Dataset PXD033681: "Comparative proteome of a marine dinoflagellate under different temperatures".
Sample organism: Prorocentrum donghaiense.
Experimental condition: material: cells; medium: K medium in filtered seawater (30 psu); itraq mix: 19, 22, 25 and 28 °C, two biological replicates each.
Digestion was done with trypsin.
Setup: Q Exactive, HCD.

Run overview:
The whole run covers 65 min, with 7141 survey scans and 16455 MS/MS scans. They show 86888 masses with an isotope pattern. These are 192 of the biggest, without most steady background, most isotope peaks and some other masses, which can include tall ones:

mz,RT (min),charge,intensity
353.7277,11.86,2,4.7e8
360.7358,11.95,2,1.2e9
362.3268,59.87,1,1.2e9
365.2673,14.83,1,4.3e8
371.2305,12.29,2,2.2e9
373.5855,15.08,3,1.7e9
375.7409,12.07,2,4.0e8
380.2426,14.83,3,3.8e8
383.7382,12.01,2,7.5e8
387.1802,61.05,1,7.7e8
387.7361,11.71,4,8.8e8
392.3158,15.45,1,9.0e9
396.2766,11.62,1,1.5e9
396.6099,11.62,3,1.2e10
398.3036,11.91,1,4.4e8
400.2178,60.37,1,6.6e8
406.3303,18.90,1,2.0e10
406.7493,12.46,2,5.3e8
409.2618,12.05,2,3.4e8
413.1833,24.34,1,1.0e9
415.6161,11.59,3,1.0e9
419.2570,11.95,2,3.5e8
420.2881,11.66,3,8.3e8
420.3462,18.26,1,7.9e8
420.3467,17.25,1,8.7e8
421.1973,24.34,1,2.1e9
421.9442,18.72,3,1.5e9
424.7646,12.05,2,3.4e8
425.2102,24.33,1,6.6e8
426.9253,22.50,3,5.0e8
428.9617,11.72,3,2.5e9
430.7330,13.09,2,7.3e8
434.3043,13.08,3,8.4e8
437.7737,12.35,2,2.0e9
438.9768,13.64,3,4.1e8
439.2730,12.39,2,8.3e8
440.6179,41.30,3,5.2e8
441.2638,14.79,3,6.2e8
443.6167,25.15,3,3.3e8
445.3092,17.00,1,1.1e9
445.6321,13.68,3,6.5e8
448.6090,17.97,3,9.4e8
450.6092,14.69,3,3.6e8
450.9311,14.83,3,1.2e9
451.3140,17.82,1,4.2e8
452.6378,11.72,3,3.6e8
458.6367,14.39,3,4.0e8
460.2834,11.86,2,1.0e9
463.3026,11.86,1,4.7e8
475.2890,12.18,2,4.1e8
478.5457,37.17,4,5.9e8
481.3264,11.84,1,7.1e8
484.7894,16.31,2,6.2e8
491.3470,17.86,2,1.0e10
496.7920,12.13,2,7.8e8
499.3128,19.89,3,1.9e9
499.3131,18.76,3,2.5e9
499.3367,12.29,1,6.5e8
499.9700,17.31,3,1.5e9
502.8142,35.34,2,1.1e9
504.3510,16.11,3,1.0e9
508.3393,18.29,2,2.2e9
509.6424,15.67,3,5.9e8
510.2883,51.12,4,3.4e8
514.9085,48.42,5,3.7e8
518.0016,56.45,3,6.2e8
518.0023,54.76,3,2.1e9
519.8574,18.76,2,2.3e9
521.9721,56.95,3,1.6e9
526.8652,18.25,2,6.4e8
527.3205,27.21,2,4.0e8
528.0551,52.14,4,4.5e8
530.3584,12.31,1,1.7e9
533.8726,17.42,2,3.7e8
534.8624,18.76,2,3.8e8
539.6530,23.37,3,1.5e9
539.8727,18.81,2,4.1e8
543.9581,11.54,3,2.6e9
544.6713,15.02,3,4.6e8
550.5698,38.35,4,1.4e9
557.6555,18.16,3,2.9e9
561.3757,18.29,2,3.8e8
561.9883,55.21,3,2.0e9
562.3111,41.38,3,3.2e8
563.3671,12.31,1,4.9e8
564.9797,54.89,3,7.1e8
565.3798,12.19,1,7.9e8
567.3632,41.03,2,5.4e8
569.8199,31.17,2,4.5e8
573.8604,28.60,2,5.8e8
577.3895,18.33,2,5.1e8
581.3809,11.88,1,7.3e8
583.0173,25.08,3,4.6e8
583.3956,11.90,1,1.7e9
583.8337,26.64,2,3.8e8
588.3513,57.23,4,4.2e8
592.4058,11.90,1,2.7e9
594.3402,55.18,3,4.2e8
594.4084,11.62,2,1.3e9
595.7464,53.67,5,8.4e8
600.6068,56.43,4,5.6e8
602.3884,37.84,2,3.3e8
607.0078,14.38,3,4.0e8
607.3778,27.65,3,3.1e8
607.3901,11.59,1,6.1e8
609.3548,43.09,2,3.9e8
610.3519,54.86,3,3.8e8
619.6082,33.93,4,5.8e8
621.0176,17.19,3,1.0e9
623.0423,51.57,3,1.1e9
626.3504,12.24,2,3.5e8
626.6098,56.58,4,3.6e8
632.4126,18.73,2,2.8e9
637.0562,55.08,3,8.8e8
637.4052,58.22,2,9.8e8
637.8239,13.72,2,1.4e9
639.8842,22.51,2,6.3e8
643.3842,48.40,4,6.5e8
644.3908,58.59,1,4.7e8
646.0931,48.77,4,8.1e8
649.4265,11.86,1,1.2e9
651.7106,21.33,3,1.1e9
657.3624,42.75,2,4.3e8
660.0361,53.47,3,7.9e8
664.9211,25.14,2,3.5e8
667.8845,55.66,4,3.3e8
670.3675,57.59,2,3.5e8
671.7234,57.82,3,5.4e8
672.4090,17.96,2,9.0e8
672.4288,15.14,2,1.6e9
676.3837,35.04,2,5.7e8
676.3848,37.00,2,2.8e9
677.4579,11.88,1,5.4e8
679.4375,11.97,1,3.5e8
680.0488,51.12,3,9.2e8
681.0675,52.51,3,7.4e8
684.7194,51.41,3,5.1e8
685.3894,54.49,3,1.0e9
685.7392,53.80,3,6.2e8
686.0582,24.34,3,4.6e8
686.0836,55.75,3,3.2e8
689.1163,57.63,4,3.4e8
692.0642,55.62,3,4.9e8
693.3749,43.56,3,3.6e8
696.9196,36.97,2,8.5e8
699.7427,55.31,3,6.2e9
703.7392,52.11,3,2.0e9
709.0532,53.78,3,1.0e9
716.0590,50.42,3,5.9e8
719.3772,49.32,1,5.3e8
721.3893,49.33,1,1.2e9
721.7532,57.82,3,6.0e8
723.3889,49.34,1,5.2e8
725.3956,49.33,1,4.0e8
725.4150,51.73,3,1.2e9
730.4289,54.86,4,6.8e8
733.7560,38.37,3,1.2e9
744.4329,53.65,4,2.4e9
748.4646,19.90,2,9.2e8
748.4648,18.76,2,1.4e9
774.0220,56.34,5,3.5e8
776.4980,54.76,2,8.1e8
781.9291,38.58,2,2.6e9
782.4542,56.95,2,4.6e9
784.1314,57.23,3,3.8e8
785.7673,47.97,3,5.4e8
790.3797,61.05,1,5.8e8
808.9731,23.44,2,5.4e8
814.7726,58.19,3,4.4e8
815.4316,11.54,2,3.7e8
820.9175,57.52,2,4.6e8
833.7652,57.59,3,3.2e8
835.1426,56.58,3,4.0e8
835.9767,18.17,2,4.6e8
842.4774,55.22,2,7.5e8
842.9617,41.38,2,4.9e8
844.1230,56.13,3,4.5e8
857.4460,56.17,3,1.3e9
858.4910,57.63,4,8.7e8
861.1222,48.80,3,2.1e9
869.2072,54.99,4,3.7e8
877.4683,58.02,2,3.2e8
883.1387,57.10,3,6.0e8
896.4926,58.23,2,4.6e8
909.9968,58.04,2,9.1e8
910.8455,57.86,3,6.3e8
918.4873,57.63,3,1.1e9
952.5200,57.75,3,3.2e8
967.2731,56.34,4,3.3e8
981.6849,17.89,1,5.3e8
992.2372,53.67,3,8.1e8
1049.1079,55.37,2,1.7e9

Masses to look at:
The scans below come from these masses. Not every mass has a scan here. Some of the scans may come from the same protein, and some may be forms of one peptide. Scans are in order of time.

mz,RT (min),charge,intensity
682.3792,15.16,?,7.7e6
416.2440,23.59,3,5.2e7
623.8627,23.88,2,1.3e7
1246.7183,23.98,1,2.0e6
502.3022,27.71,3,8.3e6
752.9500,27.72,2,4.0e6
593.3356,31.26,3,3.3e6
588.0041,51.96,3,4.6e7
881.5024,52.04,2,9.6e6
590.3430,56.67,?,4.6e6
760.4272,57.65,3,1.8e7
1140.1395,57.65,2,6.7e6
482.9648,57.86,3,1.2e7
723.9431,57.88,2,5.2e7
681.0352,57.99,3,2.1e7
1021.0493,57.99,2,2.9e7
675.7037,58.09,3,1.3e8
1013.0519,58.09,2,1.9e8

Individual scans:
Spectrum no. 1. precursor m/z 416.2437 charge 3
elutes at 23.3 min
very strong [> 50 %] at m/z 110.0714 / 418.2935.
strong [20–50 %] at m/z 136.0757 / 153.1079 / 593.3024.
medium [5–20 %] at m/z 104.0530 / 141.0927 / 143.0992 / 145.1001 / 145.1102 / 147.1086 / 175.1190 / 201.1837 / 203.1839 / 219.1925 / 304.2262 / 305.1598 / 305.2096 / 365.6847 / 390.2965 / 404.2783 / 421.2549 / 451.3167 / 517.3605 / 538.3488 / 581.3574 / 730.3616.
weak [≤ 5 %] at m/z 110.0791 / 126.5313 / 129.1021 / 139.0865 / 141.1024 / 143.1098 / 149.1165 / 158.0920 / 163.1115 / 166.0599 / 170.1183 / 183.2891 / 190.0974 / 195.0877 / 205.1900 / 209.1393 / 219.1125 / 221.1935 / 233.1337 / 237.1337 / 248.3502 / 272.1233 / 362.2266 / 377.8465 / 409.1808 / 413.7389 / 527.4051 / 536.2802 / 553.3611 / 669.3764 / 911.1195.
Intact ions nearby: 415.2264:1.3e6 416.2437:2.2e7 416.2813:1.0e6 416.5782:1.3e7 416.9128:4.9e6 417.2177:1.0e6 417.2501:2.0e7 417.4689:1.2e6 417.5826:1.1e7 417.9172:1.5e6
Labelled peaks:
y1	175.1190
y3	421.2549
y4	536.2802
y5	593.3024
y6	730.3616
y6²⁺	365.6847
b1	418.2935
b2	517.3605
b5²⁺	413.7389
y1-NH3	158.0920
y2-NH3	305.1598
a1	390.2965
internal HG	195.0877
internal VH-CO	209.1393
internal VH	237.1337
internal GDV	272.1233
internal VHGD	409.1808
immonium H	110.0714
intact tag	305.2096
Hits: {"[+304.2054]-LVHGDVFR": "very strong, 99%"}
Source protein: Transmembrane 9 superfamily member (PCOR1329_LOCUS76586, A0ABN9XLF5, Prorocentrum cordatum)

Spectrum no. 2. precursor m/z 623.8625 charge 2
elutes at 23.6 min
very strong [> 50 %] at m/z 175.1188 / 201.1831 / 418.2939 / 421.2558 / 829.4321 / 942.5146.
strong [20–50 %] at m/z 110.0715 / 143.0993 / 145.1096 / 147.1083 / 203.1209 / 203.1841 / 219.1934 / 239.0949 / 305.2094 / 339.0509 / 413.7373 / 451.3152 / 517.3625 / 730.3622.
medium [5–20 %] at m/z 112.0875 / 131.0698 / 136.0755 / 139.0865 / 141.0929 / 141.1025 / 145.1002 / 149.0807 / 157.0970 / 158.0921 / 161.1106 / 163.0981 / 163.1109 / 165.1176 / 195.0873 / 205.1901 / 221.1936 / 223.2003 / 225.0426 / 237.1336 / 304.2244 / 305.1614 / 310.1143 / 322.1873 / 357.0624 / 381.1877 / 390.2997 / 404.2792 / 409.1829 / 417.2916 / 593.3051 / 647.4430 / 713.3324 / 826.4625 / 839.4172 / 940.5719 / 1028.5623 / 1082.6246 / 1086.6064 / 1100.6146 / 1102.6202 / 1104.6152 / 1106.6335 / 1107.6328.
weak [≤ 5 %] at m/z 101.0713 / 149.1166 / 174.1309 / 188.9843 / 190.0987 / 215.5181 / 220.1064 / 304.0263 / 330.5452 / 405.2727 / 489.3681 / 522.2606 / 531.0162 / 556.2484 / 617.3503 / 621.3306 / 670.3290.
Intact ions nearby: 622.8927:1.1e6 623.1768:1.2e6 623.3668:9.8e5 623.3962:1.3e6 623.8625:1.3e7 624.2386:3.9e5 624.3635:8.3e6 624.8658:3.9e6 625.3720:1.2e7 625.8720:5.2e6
The same neutral mass as scan 1, in a different charge state and at about the same time. The peaks in common include that scan's b1, b2, b5²⁺, y1, y3, y5 and y6.
Labelled peaks:
y1	175.1188
y2	322.1873
y3	421.2558
y5	593.3051
y6	730.3622
y7	829.4321
b1	418.2939
b2	517.3625
b5	826.4625
b5²⁺	413.7373
y1-NH3	158.0921
y2-NH3	305.1614
y6-NH3	713.3324
a1	390.2997
a2	489.3681
internal HGD	310.1143
internal VHGD	409.1829
immonium H	110.0715
immonium R-NH3	112.0875
Hits: {"[+304.2054]-LVHGDVFR": "strong, 95%"}
Source protein: Transmembrane 9 superfamily member (PCOR1329_LOCUS76586, A0ABN9XLF5, Prorocentrum cordatum)

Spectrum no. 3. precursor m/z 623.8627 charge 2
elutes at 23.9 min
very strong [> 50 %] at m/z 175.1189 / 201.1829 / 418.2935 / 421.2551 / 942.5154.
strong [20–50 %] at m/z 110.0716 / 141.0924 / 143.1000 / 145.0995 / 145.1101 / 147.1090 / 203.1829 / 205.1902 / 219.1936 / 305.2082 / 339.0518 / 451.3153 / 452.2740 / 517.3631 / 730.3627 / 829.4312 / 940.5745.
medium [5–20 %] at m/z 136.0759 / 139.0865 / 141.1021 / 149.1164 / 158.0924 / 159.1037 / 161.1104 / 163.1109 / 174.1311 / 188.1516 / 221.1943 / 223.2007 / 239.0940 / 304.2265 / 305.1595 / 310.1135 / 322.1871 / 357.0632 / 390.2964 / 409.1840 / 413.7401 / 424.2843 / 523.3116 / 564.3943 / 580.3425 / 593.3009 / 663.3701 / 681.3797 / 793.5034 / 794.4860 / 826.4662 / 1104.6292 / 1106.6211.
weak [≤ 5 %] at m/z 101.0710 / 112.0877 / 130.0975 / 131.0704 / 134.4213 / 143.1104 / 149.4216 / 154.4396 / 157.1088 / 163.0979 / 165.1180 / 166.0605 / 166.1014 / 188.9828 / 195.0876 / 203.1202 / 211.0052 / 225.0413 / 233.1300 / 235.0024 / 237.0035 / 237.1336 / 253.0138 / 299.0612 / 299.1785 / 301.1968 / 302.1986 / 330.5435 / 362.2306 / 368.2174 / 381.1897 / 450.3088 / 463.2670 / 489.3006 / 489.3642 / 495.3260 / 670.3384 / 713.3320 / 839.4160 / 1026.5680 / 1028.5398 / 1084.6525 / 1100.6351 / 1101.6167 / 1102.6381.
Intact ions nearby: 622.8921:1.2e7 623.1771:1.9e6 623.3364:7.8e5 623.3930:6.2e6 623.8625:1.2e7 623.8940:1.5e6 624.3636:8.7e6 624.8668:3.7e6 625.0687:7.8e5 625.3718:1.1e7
The same precursor as scan 2 and at about the same time. Shared peaks include that scan's b5, b5²⁺, y1, y2, y3, y5, y6 and y7.
Labelled peaks:
y1	175.1189
y2	322.1871
y3	421.2551
y5	593.3009
y6	730.3627
y7	829.4312
b1	418.2935
b2	517.3631
b5	826.4662
b5²⁺	413.7401
b6²⁺	463.2670
y1-H2O	157.1088
y1-NH3	158.0924
y2-NH3	305.1595
y6-NH3	713.3320
a1	390.2964
a2	489.3642
internal HGD	310.1135
internal VHGD	409.1840
immonium H	110.0716
immonium R-NH3	112.0877
Hits: {"[+304.2054]-LVHGDVFR": "strong, 95%"}
Source protein: Transmembrane 9 superfamily member (PCOR1329_LOCUS76586, A0ABN9XLF5, Prorocentrum cordatum)

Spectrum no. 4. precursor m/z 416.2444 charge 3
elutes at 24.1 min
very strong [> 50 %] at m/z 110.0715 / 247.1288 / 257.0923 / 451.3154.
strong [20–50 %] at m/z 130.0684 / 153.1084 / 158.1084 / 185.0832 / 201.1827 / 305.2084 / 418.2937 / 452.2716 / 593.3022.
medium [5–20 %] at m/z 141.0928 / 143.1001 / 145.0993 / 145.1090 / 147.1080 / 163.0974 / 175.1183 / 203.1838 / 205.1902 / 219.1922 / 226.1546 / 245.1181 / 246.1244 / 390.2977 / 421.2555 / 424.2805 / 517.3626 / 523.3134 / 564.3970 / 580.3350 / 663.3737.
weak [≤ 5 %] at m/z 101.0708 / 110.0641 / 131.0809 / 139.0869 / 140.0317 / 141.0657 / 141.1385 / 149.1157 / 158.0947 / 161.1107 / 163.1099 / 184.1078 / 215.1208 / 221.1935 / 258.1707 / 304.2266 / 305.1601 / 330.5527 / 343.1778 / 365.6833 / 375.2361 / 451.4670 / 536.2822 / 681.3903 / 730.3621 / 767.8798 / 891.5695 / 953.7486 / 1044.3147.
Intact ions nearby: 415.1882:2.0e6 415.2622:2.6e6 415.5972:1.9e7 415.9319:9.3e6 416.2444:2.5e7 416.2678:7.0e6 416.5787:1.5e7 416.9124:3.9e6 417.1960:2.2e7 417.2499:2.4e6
Same neutral mass as scan 3, at another charge and at about the same time. The peaks in common include scan 3's b1, b2, y1, y3, y5 and y6.
Labelled peaks:
y1	175.1183
y3	421.2555
y4	536.2822
y5	593.3022
y6	730.3621
y6²⁺	365.6833
b1	418.2937
b2	517.3626
y1-NH3	158.0947
y2-NH3	305.1601
a1	390.2977
immonium H	110.0715
Hits: {"[+304.2054]-LVHGDVFR": "very strong, 99%"}
Source protein: Transmembrane 9 superfamily member (PCOR1329_LOCUS76586, A0ABN9XLF5, Prorocentrum cordatum)

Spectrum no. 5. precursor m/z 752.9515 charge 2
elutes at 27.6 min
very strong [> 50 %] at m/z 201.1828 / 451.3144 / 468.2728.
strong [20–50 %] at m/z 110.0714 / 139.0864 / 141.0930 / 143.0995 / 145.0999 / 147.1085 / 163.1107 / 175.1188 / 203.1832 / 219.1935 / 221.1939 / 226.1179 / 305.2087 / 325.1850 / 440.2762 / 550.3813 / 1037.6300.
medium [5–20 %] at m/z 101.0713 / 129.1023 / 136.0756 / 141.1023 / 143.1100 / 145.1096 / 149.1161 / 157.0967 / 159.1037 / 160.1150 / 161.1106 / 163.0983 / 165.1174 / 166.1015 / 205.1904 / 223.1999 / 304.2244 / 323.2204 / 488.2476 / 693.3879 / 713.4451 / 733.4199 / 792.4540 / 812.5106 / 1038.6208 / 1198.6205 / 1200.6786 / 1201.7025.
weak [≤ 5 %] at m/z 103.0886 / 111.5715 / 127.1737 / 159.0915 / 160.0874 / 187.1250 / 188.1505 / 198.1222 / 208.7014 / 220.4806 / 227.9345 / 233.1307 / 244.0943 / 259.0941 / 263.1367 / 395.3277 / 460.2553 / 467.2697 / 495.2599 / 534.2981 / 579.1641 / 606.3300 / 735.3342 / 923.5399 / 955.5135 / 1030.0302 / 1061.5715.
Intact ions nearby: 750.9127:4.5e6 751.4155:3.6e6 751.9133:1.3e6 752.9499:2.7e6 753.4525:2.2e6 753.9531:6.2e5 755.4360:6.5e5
Labelled peaks:
y1	451.3144
y2	550.3813
y3	713.4451
y4	812.5106
y6	1037.6300
b1	468.2728
b3	693.3879
b4	792.4540
b5	955.5135
y5-NH3	923.5399
a1	440.2762
internal PQV	325.1850
internal PQVY	488.2476
immonium Q	101.0713
immonium Y	136.0756
intact tag	305.2087
Hits: {"[+304.2054]-YPQVYVK[+304.2054]": "strong, 95%"}
Source protein: Amidohydrolase-related domain-containing protein (PCOR1329_LOCUS32400, A0ABN9ST80, Prorocentrum cordatum)

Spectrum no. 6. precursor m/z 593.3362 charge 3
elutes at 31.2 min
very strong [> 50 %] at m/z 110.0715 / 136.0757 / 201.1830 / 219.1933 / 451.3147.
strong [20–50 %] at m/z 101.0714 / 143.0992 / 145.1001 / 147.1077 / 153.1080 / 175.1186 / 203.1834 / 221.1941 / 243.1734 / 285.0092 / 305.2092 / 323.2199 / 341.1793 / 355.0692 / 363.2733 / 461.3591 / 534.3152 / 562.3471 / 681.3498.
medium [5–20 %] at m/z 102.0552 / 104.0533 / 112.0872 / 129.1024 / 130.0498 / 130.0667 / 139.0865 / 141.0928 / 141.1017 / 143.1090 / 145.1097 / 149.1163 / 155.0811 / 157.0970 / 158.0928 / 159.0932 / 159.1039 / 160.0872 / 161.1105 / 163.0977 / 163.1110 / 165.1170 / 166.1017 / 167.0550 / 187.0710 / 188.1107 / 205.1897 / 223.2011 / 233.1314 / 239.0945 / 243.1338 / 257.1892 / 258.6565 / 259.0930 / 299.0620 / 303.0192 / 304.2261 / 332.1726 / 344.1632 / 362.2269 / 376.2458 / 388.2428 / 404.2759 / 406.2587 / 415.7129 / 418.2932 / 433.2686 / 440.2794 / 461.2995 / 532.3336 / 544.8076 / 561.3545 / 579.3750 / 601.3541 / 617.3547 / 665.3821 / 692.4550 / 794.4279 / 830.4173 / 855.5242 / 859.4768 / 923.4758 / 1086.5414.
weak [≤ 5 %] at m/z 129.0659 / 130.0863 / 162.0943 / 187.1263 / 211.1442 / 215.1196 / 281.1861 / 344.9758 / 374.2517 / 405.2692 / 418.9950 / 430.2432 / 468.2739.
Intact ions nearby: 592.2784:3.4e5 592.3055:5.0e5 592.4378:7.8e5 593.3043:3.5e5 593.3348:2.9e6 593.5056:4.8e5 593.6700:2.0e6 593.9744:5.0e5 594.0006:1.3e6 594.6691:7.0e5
Labelled peaks:
y1	451.3147
y2	579.3750
y3	692.4550
y4	855.5242
b1	406.2587
b2	534.3152
b3	681.3498
b4	794.4279
b5	923.4758
b6	1086.5414
y2-NH3	562.3471
b3-CH4SO	617.3547
b5-CH4SO	859.4768
immonium Q	101.0714
immonium E	102.0552
immonium M	104.0533
immonium Y	136.0757
intact tag	305.2092
Hits: {"[+304.2054]-TQM[+15.9949]LEYLQK[+304.2054]": "very strong, 99%"}
Source protein: argininosuccinate synthase (PCOR1329_LOCUS53899, A0ABN9V2U3, Prorocentrum cordatum)

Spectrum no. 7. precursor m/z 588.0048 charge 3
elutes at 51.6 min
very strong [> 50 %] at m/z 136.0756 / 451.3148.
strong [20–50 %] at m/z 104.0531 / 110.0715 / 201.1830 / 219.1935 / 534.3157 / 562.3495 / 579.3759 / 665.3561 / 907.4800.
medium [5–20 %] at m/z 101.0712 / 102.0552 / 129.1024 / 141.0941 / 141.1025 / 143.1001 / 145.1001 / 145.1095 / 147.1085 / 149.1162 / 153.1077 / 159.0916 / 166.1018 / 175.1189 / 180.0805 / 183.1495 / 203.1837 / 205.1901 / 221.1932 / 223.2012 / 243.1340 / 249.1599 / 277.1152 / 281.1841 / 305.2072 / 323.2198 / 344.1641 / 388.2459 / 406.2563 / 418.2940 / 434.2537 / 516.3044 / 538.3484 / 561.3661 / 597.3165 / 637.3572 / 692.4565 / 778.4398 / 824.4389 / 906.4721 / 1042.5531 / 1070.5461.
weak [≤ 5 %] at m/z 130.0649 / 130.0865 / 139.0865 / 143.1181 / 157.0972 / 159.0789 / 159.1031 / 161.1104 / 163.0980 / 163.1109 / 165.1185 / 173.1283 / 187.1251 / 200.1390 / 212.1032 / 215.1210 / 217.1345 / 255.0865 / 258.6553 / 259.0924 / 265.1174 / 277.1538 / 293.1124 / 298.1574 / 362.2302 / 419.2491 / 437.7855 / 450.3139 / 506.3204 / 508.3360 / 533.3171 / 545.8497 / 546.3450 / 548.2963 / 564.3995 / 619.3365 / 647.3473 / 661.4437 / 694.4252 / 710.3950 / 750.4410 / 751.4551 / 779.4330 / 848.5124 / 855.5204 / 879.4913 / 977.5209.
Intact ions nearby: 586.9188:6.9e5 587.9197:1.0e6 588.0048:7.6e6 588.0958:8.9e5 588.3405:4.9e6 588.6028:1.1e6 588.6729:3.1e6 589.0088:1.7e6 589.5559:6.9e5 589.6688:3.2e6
Against scan 6, the neutral mass is about 15.99 Da lighter. Recurring here: scan 6's b1, b2, y1, y2, y3 and y4. Moved by the same mass: that scan's b3 to 665.3561, b4 to 778.4398, b5 to 907.4800, b6 to 1070.5461.
Labelled peaks:
y1	451.3148
y2	579.3759
y3	692.4565
y4	855.5204
b1	406.2563
b2	534.3157
b3	665.3561
b4	778.4398
b5	907.4800
b6	1070.5461
y2-H2O	561.3661
y2-NH3	562.3495
b2-H2O	516.3044
b3-H2O	647.3473
a2	506.3204
a3	637.3572
a4	750.4410
a5	879.4913
a6	1042.5531
internal LE	243.1340
internal YL-CO	249.1599
internal EY-CO	265.1174
internal YL	277.1538
internal EY	293.1124
immonium Q	101.0712
immonium E	102.0552
immonium M	104.0531
immonium Y	136.0756
Hits: {"[+304.2054]-TQMLEYLQK[+304.2054]": "very strong, 99%"}
Source protein: argininosuccinate synthase (PCOR1329_LOCUS53899, A0ABN9V2U3, Prorocentrum cordatum)

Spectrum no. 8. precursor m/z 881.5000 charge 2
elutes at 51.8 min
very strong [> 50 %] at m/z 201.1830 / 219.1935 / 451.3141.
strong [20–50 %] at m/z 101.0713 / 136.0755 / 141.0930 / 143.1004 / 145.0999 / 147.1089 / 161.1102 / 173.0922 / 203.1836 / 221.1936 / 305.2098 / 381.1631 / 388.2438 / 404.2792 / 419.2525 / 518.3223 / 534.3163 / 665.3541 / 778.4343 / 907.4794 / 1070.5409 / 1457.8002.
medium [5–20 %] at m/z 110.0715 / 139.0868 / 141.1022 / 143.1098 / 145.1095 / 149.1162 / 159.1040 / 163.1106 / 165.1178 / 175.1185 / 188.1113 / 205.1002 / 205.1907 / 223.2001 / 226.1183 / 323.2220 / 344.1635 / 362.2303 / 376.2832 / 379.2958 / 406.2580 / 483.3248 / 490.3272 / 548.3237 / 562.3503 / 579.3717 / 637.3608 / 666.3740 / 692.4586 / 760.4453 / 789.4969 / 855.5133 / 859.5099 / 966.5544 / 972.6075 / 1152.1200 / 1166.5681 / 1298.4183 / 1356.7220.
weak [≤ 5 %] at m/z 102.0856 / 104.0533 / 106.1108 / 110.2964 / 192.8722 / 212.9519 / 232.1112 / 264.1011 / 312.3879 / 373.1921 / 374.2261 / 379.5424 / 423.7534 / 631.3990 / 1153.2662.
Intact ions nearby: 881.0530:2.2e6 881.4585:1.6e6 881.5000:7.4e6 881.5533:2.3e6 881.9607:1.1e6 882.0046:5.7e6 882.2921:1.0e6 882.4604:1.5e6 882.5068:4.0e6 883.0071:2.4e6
The same neutral mass as scan 7, at another charge and at about the same time. Shared peaks include that scan's b3, b4, b5, b6, y1, y2, y3 and y4.
Labelled peaks:
y1	451.3141
y2	579.3717
y3	692.4586
y4	855.5133
b1	406.2580
b2	534.3163
b3	665.3541
b4	778.4343
b5	907.4794
b6	1070.5409
y2-NH3	562.3503
y5-H2O	966.5544
a3	637.3608
immonium Q	101.0713
immonium M	104.0533
immonium Y	136.0755
intact tag	305.2098
Hits: {"[+304.2054]-TQMLEYLQK[+304.2054]": "very strong, 99%"}
Source protein: argininosuccinate synthase (PCOR1329_LOCUS53899, A0ABN9V2U3, Prorocentrum cordatum)

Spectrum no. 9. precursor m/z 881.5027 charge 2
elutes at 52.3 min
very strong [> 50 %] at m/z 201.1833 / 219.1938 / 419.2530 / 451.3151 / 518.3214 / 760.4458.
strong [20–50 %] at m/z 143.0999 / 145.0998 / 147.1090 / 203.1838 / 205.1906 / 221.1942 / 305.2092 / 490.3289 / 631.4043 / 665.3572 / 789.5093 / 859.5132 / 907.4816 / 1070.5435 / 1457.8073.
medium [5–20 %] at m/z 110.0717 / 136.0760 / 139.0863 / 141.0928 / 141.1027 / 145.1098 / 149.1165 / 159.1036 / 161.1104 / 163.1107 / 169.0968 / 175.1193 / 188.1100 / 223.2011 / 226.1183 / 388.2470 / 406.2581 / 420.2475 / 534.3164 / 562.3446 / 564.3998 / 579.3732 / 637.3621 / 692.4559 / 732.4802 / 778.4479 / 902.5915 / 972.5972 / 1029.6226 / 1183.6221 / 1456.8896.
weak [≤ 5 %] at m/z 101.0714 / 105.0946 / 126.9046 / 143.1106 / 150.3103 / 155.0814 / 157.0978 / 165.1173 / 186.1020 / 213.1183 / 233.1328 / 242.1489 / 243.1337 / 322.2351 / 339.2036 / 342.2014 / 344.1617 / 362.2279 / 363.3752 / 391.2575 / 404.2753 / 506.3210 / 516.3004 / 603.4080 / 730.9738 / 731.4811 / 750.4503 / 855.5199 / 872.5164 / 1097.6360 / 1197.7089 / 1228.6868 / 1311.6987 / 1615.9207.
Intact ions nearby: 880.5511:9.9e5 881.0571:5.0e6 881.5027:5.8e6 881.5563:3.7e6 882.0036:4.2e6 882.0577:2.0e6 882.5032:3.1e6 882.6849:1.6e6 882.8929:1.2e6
The same neutral mass as scan 7, at another charge. Shared peaks include scan 7's b3, b4, b5, b6, y1, y2, y3 and y4.
Labelled peaks:
y1	451.3151
y2	579.3732
y3	692.4559
y4	855.5199
y6	1097.6360
y7	1228.6868
b1	406.2581
b2	534.3164
b3	665.3572
b4	778.4479
b5	907.4816
b6	1070.5435
b7	1183.6221
b8	1311.6987
y2-NH3	562.3446
b2-H2O	516.3004
a2	506.3210
a3	637.3621
immonium Q	101.0714
immonium Y	136.0760
intact tag	305.2092
Hits: {"[+304.2054]-TQMLEYLQK[+304.2054]": "very strong, 99%"}
Source protein: argininosuccinate synthase (PCOR1329_LOCUS53899, A0ABN9V2U3, Prorocentrum cordatum)

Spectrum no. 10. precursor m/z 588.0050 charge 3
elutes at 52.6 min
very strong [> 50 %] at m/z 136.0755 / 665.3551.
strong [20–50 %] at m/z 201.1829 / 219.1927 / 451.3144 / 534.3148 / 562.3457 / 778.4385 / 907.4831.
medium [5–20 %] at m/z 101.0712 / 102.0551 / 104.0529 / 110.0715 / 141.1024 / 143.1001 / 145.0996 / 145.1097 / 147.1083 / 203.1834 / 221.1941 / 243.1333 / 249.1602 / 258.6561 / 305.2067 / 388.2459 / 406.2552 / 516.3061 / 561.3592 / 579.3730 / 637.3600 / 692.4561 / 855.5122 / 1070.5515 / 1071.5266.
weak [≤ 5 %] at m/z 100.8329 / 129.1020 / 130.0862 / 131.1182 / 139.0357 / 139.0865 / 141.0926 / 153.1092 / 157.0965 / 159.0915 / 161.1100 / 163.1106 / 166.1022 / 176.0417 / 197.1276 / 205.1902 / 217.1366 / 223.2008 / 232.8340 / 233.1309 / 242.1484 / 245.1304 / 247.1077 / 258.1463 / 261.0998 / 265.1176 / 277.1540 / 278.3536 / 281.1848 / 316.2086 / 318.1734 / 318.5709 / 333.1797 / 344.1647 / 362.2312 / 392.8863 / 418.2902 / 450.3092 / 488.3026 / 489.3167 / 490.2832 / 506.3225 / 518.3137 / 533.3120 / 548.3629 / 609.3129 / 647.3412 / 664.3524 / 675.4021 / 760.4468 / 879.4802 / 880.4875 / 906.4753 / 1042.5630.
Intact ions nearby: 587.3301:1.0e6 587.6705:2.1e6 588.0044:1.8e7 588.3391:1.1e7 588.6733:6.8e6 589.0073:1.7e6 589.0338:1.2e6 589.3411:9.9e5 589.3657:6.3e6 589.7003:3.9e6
Same precursor as scan 7. The peaks in common include that scan's b3, b4, b5, b6, y1, y2, y3 and y4.
Labelled peaks:
y1	451.3144
y2	579.3730
y3	692.4561
y4	855.5122
b1	406.2552
b2	534.3148
b3	665.3551
b4	778.4385
b5	907.4831
b6	1070.5515
y2-H2O	561.3592
y2-NH3	562.3457
b2-H2O	516.3061
b3-H2O	647.3412
a2	506.3225
a3	637.3600
a5	879.4802
internal ML-CO	217.1366
internal LQ	242.1484
internal LE	243.1333
internal ML	245.1304
internal YL-CO	249.1602
internal YL	277.1540
immonium Q	101.0712
immonium E	102.0551
immonium M	104.0529
immonium Y	136.0755
a5 iso1	880.4875
Hits: {"[+304.2054]-TQMLEYLQK[+304.2054]": "very strong, 99%"}
Source protein: argininosuccinate synthase (PCOR1329_LOCUS53899, A0ABN9V2U3, Prorocentrum cordatum)

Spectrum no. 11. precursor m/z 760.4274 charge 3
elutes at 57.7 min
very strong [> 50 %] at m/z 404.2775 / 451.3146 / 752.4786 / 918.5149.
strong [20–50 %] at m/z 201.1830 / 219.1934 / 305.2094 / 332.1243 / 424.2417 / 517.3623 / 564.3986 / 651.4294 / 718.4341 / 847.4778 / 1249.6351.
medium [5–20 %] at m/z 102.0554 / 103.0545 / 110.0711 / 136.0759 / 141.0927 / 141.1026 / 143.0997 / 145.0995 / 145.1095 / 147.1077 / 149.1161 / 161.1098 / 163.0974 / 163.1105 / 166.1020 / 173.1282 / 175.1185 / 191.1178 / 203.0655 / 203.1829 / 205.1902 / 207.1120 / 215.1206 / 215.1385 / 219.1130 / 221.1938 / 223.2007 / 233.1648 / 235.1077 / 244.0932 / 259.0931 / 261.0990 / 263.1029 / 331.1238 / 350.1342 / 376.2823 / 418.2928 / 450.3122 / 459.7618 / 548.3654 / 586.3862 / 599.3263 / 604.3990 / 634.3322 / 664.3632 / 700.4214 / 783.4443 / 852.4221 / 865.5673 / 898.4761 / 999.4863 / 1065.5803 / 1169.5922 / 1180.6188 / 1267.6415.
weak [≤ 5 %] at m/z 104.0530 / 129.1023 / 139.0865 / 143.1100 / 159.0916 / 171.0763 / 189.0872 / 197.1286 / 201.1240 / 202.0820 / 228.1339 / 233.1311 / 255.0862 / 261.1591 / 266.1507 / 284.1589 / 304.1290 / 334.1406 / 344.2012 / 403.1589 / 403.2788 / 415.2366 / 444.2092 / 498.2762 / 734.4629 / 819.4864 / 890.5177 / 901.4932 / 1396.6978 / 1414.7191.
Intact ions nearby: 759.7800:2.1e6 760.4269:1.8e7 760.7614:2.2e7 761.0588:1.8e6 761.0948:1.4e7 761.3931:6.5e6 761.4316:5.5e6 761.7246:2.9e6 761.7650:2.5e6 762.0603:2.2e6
Labelled peaks:
y1	451.3146
y2	564.3986
y3	651.4294
y4	752.4786
y5	865.5673
b1	404.2775
b2	517.3623
b3	604.3990
b4	718.4341
b5	847.4778
b6	918.5149
b7	1065.5803
b8	1180.6188
b9	1267.6415
b10	1414.7191
y4-H2O	734.4629
y8-NH3²⁺	599.3263
b3-H2O	586.3862
b4-H2O	700.4214
b6-NH3	901.4932
b9-H2O	1249.6351
b10-H2O	1396.6978
a1	376.2823
a5	819.4864
a6	890.5177
internal TS-H2O	171.0763
internal LS-CO	173.1282
internal TS	189.0872
internal AF-CO	191.1178
internal LT-H2O	197.1286
internal LS	201.1240
internal SN	202.0820
internal DS	203.0655
internal SF-CO	207.1120
internal LT	215.1385
internal AF	219.1130
internal FL-CO	233.1648
internal SF	235.1077
internal NE	244.0932
internal FL	261.1591
internal FD	263.1029
internal SNE	331.1238
internal FDS-H2O	332.1243
internal AFD	334.1406
internal FDS	350.1342
internal LSNE	444.2092
immonium E	102.0554
intact tag	305.2094
Hits: {"[+304.2054]-VLSNEAFDSFLTSIK[+304.2054]": "very strong, 99%"}
Source protein: At4g15545-like C-terminal domain-containing protein (PCOR1329_LOCUS35586, A0ABN9T537, Prorocentrum cordatum)

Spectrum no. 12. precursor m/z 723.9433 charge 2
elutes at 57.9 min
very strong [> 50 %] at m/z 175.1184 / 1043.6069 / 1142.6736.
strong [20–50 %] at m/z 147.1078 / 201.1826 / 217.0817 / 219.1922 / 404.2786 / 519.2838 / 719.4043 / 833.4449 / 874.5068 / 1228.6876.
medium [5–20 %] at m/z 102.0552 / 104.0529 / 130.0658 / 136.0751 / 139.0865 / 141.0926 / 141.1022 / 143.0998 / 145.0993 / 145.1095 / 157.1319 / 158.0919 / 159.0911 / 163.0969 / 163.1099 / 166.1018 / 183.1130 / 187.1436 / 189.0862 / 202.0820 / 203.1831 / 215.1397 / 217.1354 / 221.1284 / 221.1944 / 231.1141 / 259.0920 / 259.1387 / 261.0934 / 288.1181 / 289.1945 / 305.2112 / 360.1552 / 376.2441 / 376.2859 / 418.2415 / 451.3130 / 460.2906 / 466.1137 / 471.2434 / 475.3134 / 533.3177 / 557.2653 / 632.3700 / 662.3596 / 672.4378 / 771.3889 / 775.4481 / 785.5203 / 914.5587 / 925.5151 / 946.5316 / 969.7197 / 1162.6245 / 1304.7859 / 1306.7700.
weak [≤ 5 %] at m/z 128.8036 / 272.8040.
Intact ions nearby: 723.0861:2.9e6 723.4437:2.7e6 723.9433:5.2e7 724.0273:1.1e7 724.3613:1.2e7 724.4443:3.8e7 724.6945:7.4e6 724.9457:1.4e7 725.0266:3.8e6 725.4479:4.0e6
Labelled peaks:
y1	175.1184
y4	460.2906
y6	672.4378
y7	785.5203
y8	914.5587
y9	1043.6069
b1	404.2786
b2	533.3177
b3	662.3596
b4	775.4481
b5	874.5068
y1-NH3	158.0919
a1	376.2859
internal EELV	471.2434
immonium E	102.0552
intact tag	305.2112
Hits: {"[+304.2054]-VEELVIATLR": "very strong, 99%"}
Source protein: Peptidase M16C associated domain-containing protein (PCOR1329_LOCUS52407, A0ABN9UWN9, Prorocentrum cordatum)

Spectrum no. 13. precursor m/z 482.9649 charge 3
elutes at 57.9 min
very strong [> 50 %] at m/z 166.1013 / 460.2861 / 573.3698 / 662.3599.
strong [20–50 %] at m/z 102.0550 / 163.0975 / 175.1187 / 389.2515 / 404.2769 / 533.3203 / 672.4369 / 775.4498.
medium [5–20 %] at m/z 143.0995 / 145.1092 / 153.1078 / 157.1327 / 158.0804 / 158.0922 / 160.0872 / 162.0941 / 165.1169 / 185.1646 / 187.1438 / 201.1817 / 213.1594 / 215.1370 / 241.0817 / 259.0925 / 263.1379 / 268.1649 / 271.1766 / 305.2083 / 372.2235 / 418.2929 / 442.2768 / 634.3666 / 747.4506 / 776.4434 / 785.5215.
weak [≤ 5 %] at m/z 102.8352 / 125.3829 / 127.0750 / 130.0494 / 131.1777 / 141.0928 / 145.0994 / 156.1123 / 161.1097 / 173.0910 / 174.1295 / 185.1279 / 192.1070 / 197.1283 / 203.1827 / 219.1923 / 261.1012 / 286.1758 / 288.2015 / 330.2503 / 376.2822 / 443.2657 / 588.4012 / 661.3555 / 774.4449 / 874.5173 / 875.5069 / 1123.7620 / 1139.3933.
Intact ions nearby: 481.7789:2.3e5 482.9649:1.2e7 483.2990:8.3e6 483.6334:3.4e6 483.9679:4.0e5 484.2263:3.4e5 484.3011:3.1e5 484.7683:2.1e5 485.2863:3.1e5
The same neutral mass as scan 12, at another charge and at about the same time. The peaks in common include scan 12's b2, b3, b4, b5, y1, y4, y6 and y7.
Labelled peaks:
y1	175.1187
y2	288.2015
y3	389.2515
y4	460.2861
y5	573.3698
y6	672.4369
y7	785.5215
b1	404.2769
b2	533.3203
b3	662.3599
b4	775.4498
b5	874.5173
y1-NH3	158.0922
y2-NH3	271.1766
y3-NH3	372.2235
y4-H2O	442.2768
y4-NH3	443.2657
a1	376.2822
a3	634.3666
a4	747.4506
internal IA-CO	157.1327
internal AT	173.0910
internal IA	185.1279
internal LV-CO	185.1646
internal TL-CO	187.1438
internal TL-H2O	197.1283
internal LV	213.1594
internal TL	215.1370
internal EE-H2O	241.0817
internal EE	259.0925
internal IAT-H2O	268.1649
internal IAT	286.1758
immonium E	102.0550
Hits: {"[+304.2054]-VEELVIATLR": "very strong, 99%"}
Source protein: Peptidase M16C associated domain-containing protein (PCOR1329_LOCUS52407, A0ABN9UWN9, Prorocentrum cordatum)

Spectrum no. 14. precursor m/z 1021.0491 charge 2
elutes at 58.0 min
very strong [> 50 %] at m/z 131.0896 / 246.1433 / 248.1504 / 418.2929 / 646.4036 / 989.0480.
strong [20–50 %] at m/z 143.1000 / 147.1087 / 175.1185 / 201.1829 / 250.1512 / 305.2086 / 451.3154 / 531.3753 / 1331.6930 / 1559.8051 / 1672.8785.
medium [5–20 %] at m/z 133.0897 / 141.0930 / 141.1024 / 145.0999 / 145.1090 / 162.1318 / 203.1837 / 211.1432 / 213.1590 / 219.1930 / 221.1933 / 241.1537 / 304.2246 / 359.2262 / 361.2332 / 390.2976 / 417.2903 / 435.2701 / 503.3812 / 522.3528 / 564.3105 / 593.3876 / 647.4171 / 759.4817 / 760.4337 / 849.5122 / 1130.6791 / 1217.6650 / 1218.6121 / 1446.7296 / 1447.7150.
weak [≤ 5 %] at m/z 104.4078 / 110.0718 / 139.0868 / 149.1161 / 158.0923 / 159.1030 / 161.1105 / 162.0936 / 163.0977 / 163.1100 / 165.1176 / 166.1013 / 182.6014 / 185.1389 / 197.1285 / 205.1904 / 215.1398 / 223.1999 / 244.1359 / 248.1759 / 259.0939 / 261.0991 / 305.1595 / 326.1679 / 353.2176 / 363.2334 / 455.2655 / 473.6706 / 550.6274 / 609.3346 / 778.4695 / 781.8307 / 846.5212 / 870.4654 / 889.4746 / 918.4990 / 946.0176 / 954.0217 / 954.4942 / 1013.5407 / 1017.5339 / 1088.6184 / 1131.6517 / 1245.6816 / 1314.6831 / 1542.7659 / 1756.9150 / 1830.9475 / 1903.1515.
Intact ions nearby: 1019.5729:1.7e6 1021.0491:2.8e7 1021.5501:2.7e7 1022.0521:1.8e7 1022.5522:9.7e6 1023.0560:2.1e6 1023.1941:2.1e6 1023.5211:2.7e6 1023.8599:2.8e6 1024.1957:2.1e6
Labelled peaks:
y1	175.1185
y3	435.2701
y4	564.3105
b1	418.2929
b2	531.3753
b3	646.4036
b4	759.4817
b5	846.5212
b7	1088.6184
b8	1217.6650
y1-NH3	158.0923
y2-NH3	305.1595
y6-CH4SO	760.4337
y7-CH4SO	889.4746
y8-CH4SO	1017.5339
y11-CH4SO	1331.6930
y13-CH4SO	1559.8051
a1	390.2976
a2	503.3812
precursor-CH4SO²⁺	989.0480
intact tag	305.2086
Hits: {"[+304.2054]-LLDLSNQELM[+15.9949]ELFR": "very strong, 99%"}
Source protein: 40S ribosomal protein S15 (PCOR1329_LOCUS34624, A0ABN9T1U1, Prorocentrum cordatum)

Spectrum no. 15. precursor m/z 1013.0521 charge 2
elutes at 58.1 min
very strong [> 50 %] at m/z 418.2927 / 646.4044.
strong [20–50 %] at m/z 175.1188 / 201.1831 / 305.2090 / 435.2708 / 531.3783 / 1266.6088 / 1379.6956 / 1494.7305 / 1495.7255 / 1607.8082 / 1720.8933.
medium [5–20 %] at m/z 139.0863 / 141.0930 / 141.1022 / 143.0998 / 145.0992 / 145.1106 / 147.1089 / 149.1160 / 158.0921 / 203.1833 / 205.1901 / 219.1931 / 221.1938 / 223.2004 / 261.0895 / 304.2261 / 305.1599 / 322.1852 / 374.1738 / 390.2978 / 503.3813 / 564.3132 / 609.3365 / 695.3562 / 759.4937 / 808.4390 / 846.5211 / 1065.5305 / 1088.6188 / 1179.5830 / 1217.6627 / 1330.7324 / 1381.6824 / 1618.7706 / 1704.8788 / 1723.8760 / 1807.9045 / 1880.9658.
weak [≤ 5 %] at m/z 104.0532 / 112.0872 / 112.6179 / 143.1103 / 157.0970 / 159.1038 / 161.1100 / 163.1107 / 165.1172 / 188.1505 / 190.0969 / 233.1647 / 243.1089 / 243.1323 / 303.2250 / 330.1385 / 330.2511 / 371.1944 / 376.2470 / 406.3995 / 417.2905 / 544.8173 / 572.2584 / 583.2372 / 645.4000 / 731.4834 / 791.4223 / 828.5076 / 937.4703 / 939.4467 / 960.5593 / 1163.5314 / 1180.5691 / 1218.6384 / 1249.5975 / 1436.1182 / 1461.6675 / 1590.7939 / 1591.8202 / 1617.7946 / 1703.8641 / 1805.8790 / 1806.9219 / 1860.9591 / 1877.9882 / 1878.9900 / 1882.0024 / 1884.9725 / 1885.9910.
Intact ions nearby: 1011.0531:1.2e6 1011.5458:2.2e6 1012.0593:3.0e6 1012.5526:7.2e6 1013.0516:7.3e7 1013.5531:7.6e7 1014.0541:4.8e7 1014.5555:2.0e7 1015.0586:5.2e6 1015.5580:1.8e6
Compared with scan 14, the neutral mass is about 15.99 Da lighter. Recurring here: scan 14's b3, b4, b5, b7, b8, y1, y3 and y4.
Labelled peaks:
y1	175.1188
y2	322.1852
y3	435.2708
y4	564.3132
y5	695.3562
y6	808.4390
y7	937.4703
y8	1065.5305
y9	1179.5830
y10	1266.6088
y11	1379.6956
y12	1494.7305
y13	1607.8082
b1	418.2927
b2	531.3783
b3	646.4044
b4	759.4937
b5	846.5211
b6	960.5593
b7	1088.6188
b8	1217.6627
b9	1330.7324
y1-NH3	158.0921
y2-NH3	305.1599
y6-NH3	791.4223
y10-NH3	1249.5975
y13-NH3	1590.7939
b5-H2O	828.5076
a1	390.2978
a2	503.3813
internal NQ	243.1089
internal EL	243.1323
internal ME	261.0895
internal SNQ	330.1385
internal ELM	374.1738
immonium M	104.0532
immonium R-NH3	112.0872
intact tag	305.2090
y12 iso1	1495.7255
Hits: {"[+304.2054]-LLDLSNQELMELFR": "very strong, 99%"}
Source protein: 40S ribosomal protein S15 (PCOR1329_LOCUS34624, A0ABN9T1U1, Prorocentrum cordatum)

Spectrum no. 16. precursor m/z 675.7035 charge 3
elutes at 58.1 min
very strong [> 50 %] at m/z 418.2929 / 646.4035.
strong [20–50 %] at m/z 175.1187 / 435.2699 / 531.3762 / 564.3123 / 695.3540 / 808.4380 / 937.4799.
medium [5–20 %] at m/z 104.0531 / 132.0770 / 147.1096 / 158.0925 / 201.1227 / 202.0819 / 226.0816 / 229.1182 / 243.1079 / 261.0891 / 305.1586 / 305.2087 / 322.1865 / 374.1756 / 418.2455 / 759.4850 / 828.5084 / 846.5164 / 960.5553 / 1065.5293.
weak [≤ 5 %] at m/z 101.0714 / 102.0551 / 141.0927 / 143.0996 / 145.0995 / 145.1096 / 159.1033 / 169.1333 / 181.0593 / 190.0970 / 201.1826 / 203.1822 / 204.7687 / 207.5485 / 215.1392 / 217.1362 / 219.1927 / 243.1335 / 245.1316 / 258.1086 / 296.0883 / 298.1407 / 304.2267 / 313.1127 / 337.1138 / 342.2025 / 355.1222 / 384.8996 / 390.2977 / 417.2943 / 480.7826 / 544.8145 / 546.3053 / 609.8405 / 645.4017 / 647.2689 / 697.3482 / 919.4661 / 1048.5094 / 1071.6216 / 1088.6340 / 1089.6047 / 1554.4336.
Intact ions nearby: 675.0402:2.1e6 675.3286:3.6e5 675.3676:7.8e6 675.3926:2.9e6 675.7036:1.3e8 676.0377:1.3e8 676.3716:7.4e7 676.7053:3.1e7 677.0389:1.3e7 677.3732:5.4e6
The same neutral mass as scan 15, at another charge and at about the same time. Recurring here: that scan's y1, y2, y3, y4, y5, y6, y7 and y8.
Labelled peaks:
y1	175.1187
y2	322.1865
y3	435.2699
y4	564.3123
y5	695.3540
y6	808.4380
y7	937.4799
y8	1065.5293
b1	418.2929
b2	531.3762
b3	646.4035
b4	759.4850
b5	846.5164
b6	960.5553
b7	1088.6340
y1-NH3	158.0925
y2-NH3	305.1586
y3-NH3	418.2455
y4-H2O	546.3053
y7-H2O	919.4661
y8-NH3	1048.5094
b5-H2O	828.5084
a1	390.2977
internal LS	201.1227
internal SN	202.0819
internal EL-CO	215.1392
internal LM-CO	217.1362
internal LD	229.1182
internal NQ	243.1079
internal EL	243.1335
internal LM	245.1316
internal QE	258.1086
internal ME	261.0891
internal LDL	342.2025
internal ELM	374.1756
immonium Q	101.0714
immonium E	102.0551
immonium M	104.0531
intact tag	305.2087
Hits: {"[+304.2054]-LLDLSNQELMELFR": "very strong, 99%"}
Source protein: 40S ribosomal protein S15 (PCOR1329_LOCUS34624, A0ABN9T1U1, Prorocentrum cordatum)

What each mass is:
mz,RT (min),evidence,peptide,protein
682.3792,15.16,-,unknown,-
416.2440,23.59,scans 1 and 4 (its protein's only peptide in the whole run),[+304.2054]-LVHGDVFR,Transmembrane 9 superfamily member (A0ABN9XLF5) (rests on one peptide)
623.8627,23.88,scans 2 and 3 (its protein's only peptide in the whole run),[+304.2054]-LVHGDVFR,Transmembrane 9 superfamily member (A0ABN9XLF5) (rests on one peptide)
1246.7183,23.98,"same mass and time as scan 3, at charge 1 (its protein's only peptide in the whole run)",[+304.2054]-LVHGDVFR,Transmembrane 9 superfamily member (A0ABN9XLF5) (rests on one peptide)
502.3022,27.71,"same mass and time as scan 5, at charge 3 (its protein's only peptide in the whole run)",[+304.2054]-YPQVYVK[+304.2054],Amidohydrolase-related domain-containing protein (A0ABN9ST80) (rests on one peptide)
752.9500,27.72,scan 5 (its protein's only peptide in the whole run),[+304.2054]-YPQVYVK[+304.2054],Amidohydrolase-related domain-containing protein (A0ABN9ST80) (rests on one peptide)
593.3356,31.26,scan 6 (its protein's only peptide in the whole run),[+304.2054]-TQM[+15.9949]LEYLQK[+304.2054],argininosuccinate synthase (A0ABN9V2U3) (rests on one peptide)
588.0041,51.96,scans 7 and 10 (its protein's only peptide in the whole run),[+304.2054]-TQMLEYLQK[+304.2054],argininosuccinate synthase (A0ABN9V2U3) (rests on one peptide)
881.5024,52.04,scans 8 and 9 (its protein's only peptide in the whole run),[+304.2054]-TQMLEYLQK[+304.2054],argininosuccinate synthase (A0ABN9V2U3) (rests on one peptide)
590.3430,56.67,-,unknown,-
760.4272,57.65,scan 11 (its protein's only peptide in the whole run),[+304.2054]-VLSNEAFDSFLTSIK[+304.2054],At4g15545-like C-terminal domain-containing protein (A0ABN9T537) (rests on one peptide)
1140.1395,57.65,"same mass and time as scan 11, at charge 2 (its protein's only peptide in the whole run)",[+304.2054]-VLSNEAFDSFLTSIK[+304.2054],At4g15545-like C-terminal domain-containing protein (A0ABN9T537) (rests on one peptide)
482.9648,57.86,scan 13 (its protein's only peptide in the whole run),[+304.2054]-VEELVIATLR,Peptidase M16C associated domain-containing protein (A0ABN9UWN9) (rests on one peptide)
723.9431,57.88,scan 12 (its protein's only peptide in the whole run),[+304.2054]-VEELVIATLR,Peptidase M16C associated domain-containing protein (A0ABN9UWN9) (rests on one peptide)
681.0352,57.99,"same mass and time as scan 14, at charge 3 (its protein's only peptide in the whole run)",[+304.2054]-LLDLSNQELM[+15.9949]ELFR,40S ribosomal protein S15 (A0ABN9T1U1) (rests on one peptide)
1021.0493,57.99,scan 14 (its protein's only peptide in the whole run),[+304.2054]-LLDLSNQELM[+15.9949]ELFR,40S ribosomal protein S15 (A0ABN9T1U1) (rests on one peptide)
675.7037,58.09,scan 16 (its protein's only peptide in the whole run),[+304.2054]-LLDLSNQELMELFR,40S ribosomal protein S15 (A0ABN9T1U1) (rests on one peptide)
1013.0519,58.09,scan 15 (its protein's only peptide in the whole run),[+304.2054]-LLDLSNQELMELFR,40S ribosomal protein S15 (A0ABN9T1U1) (rests on one peptide)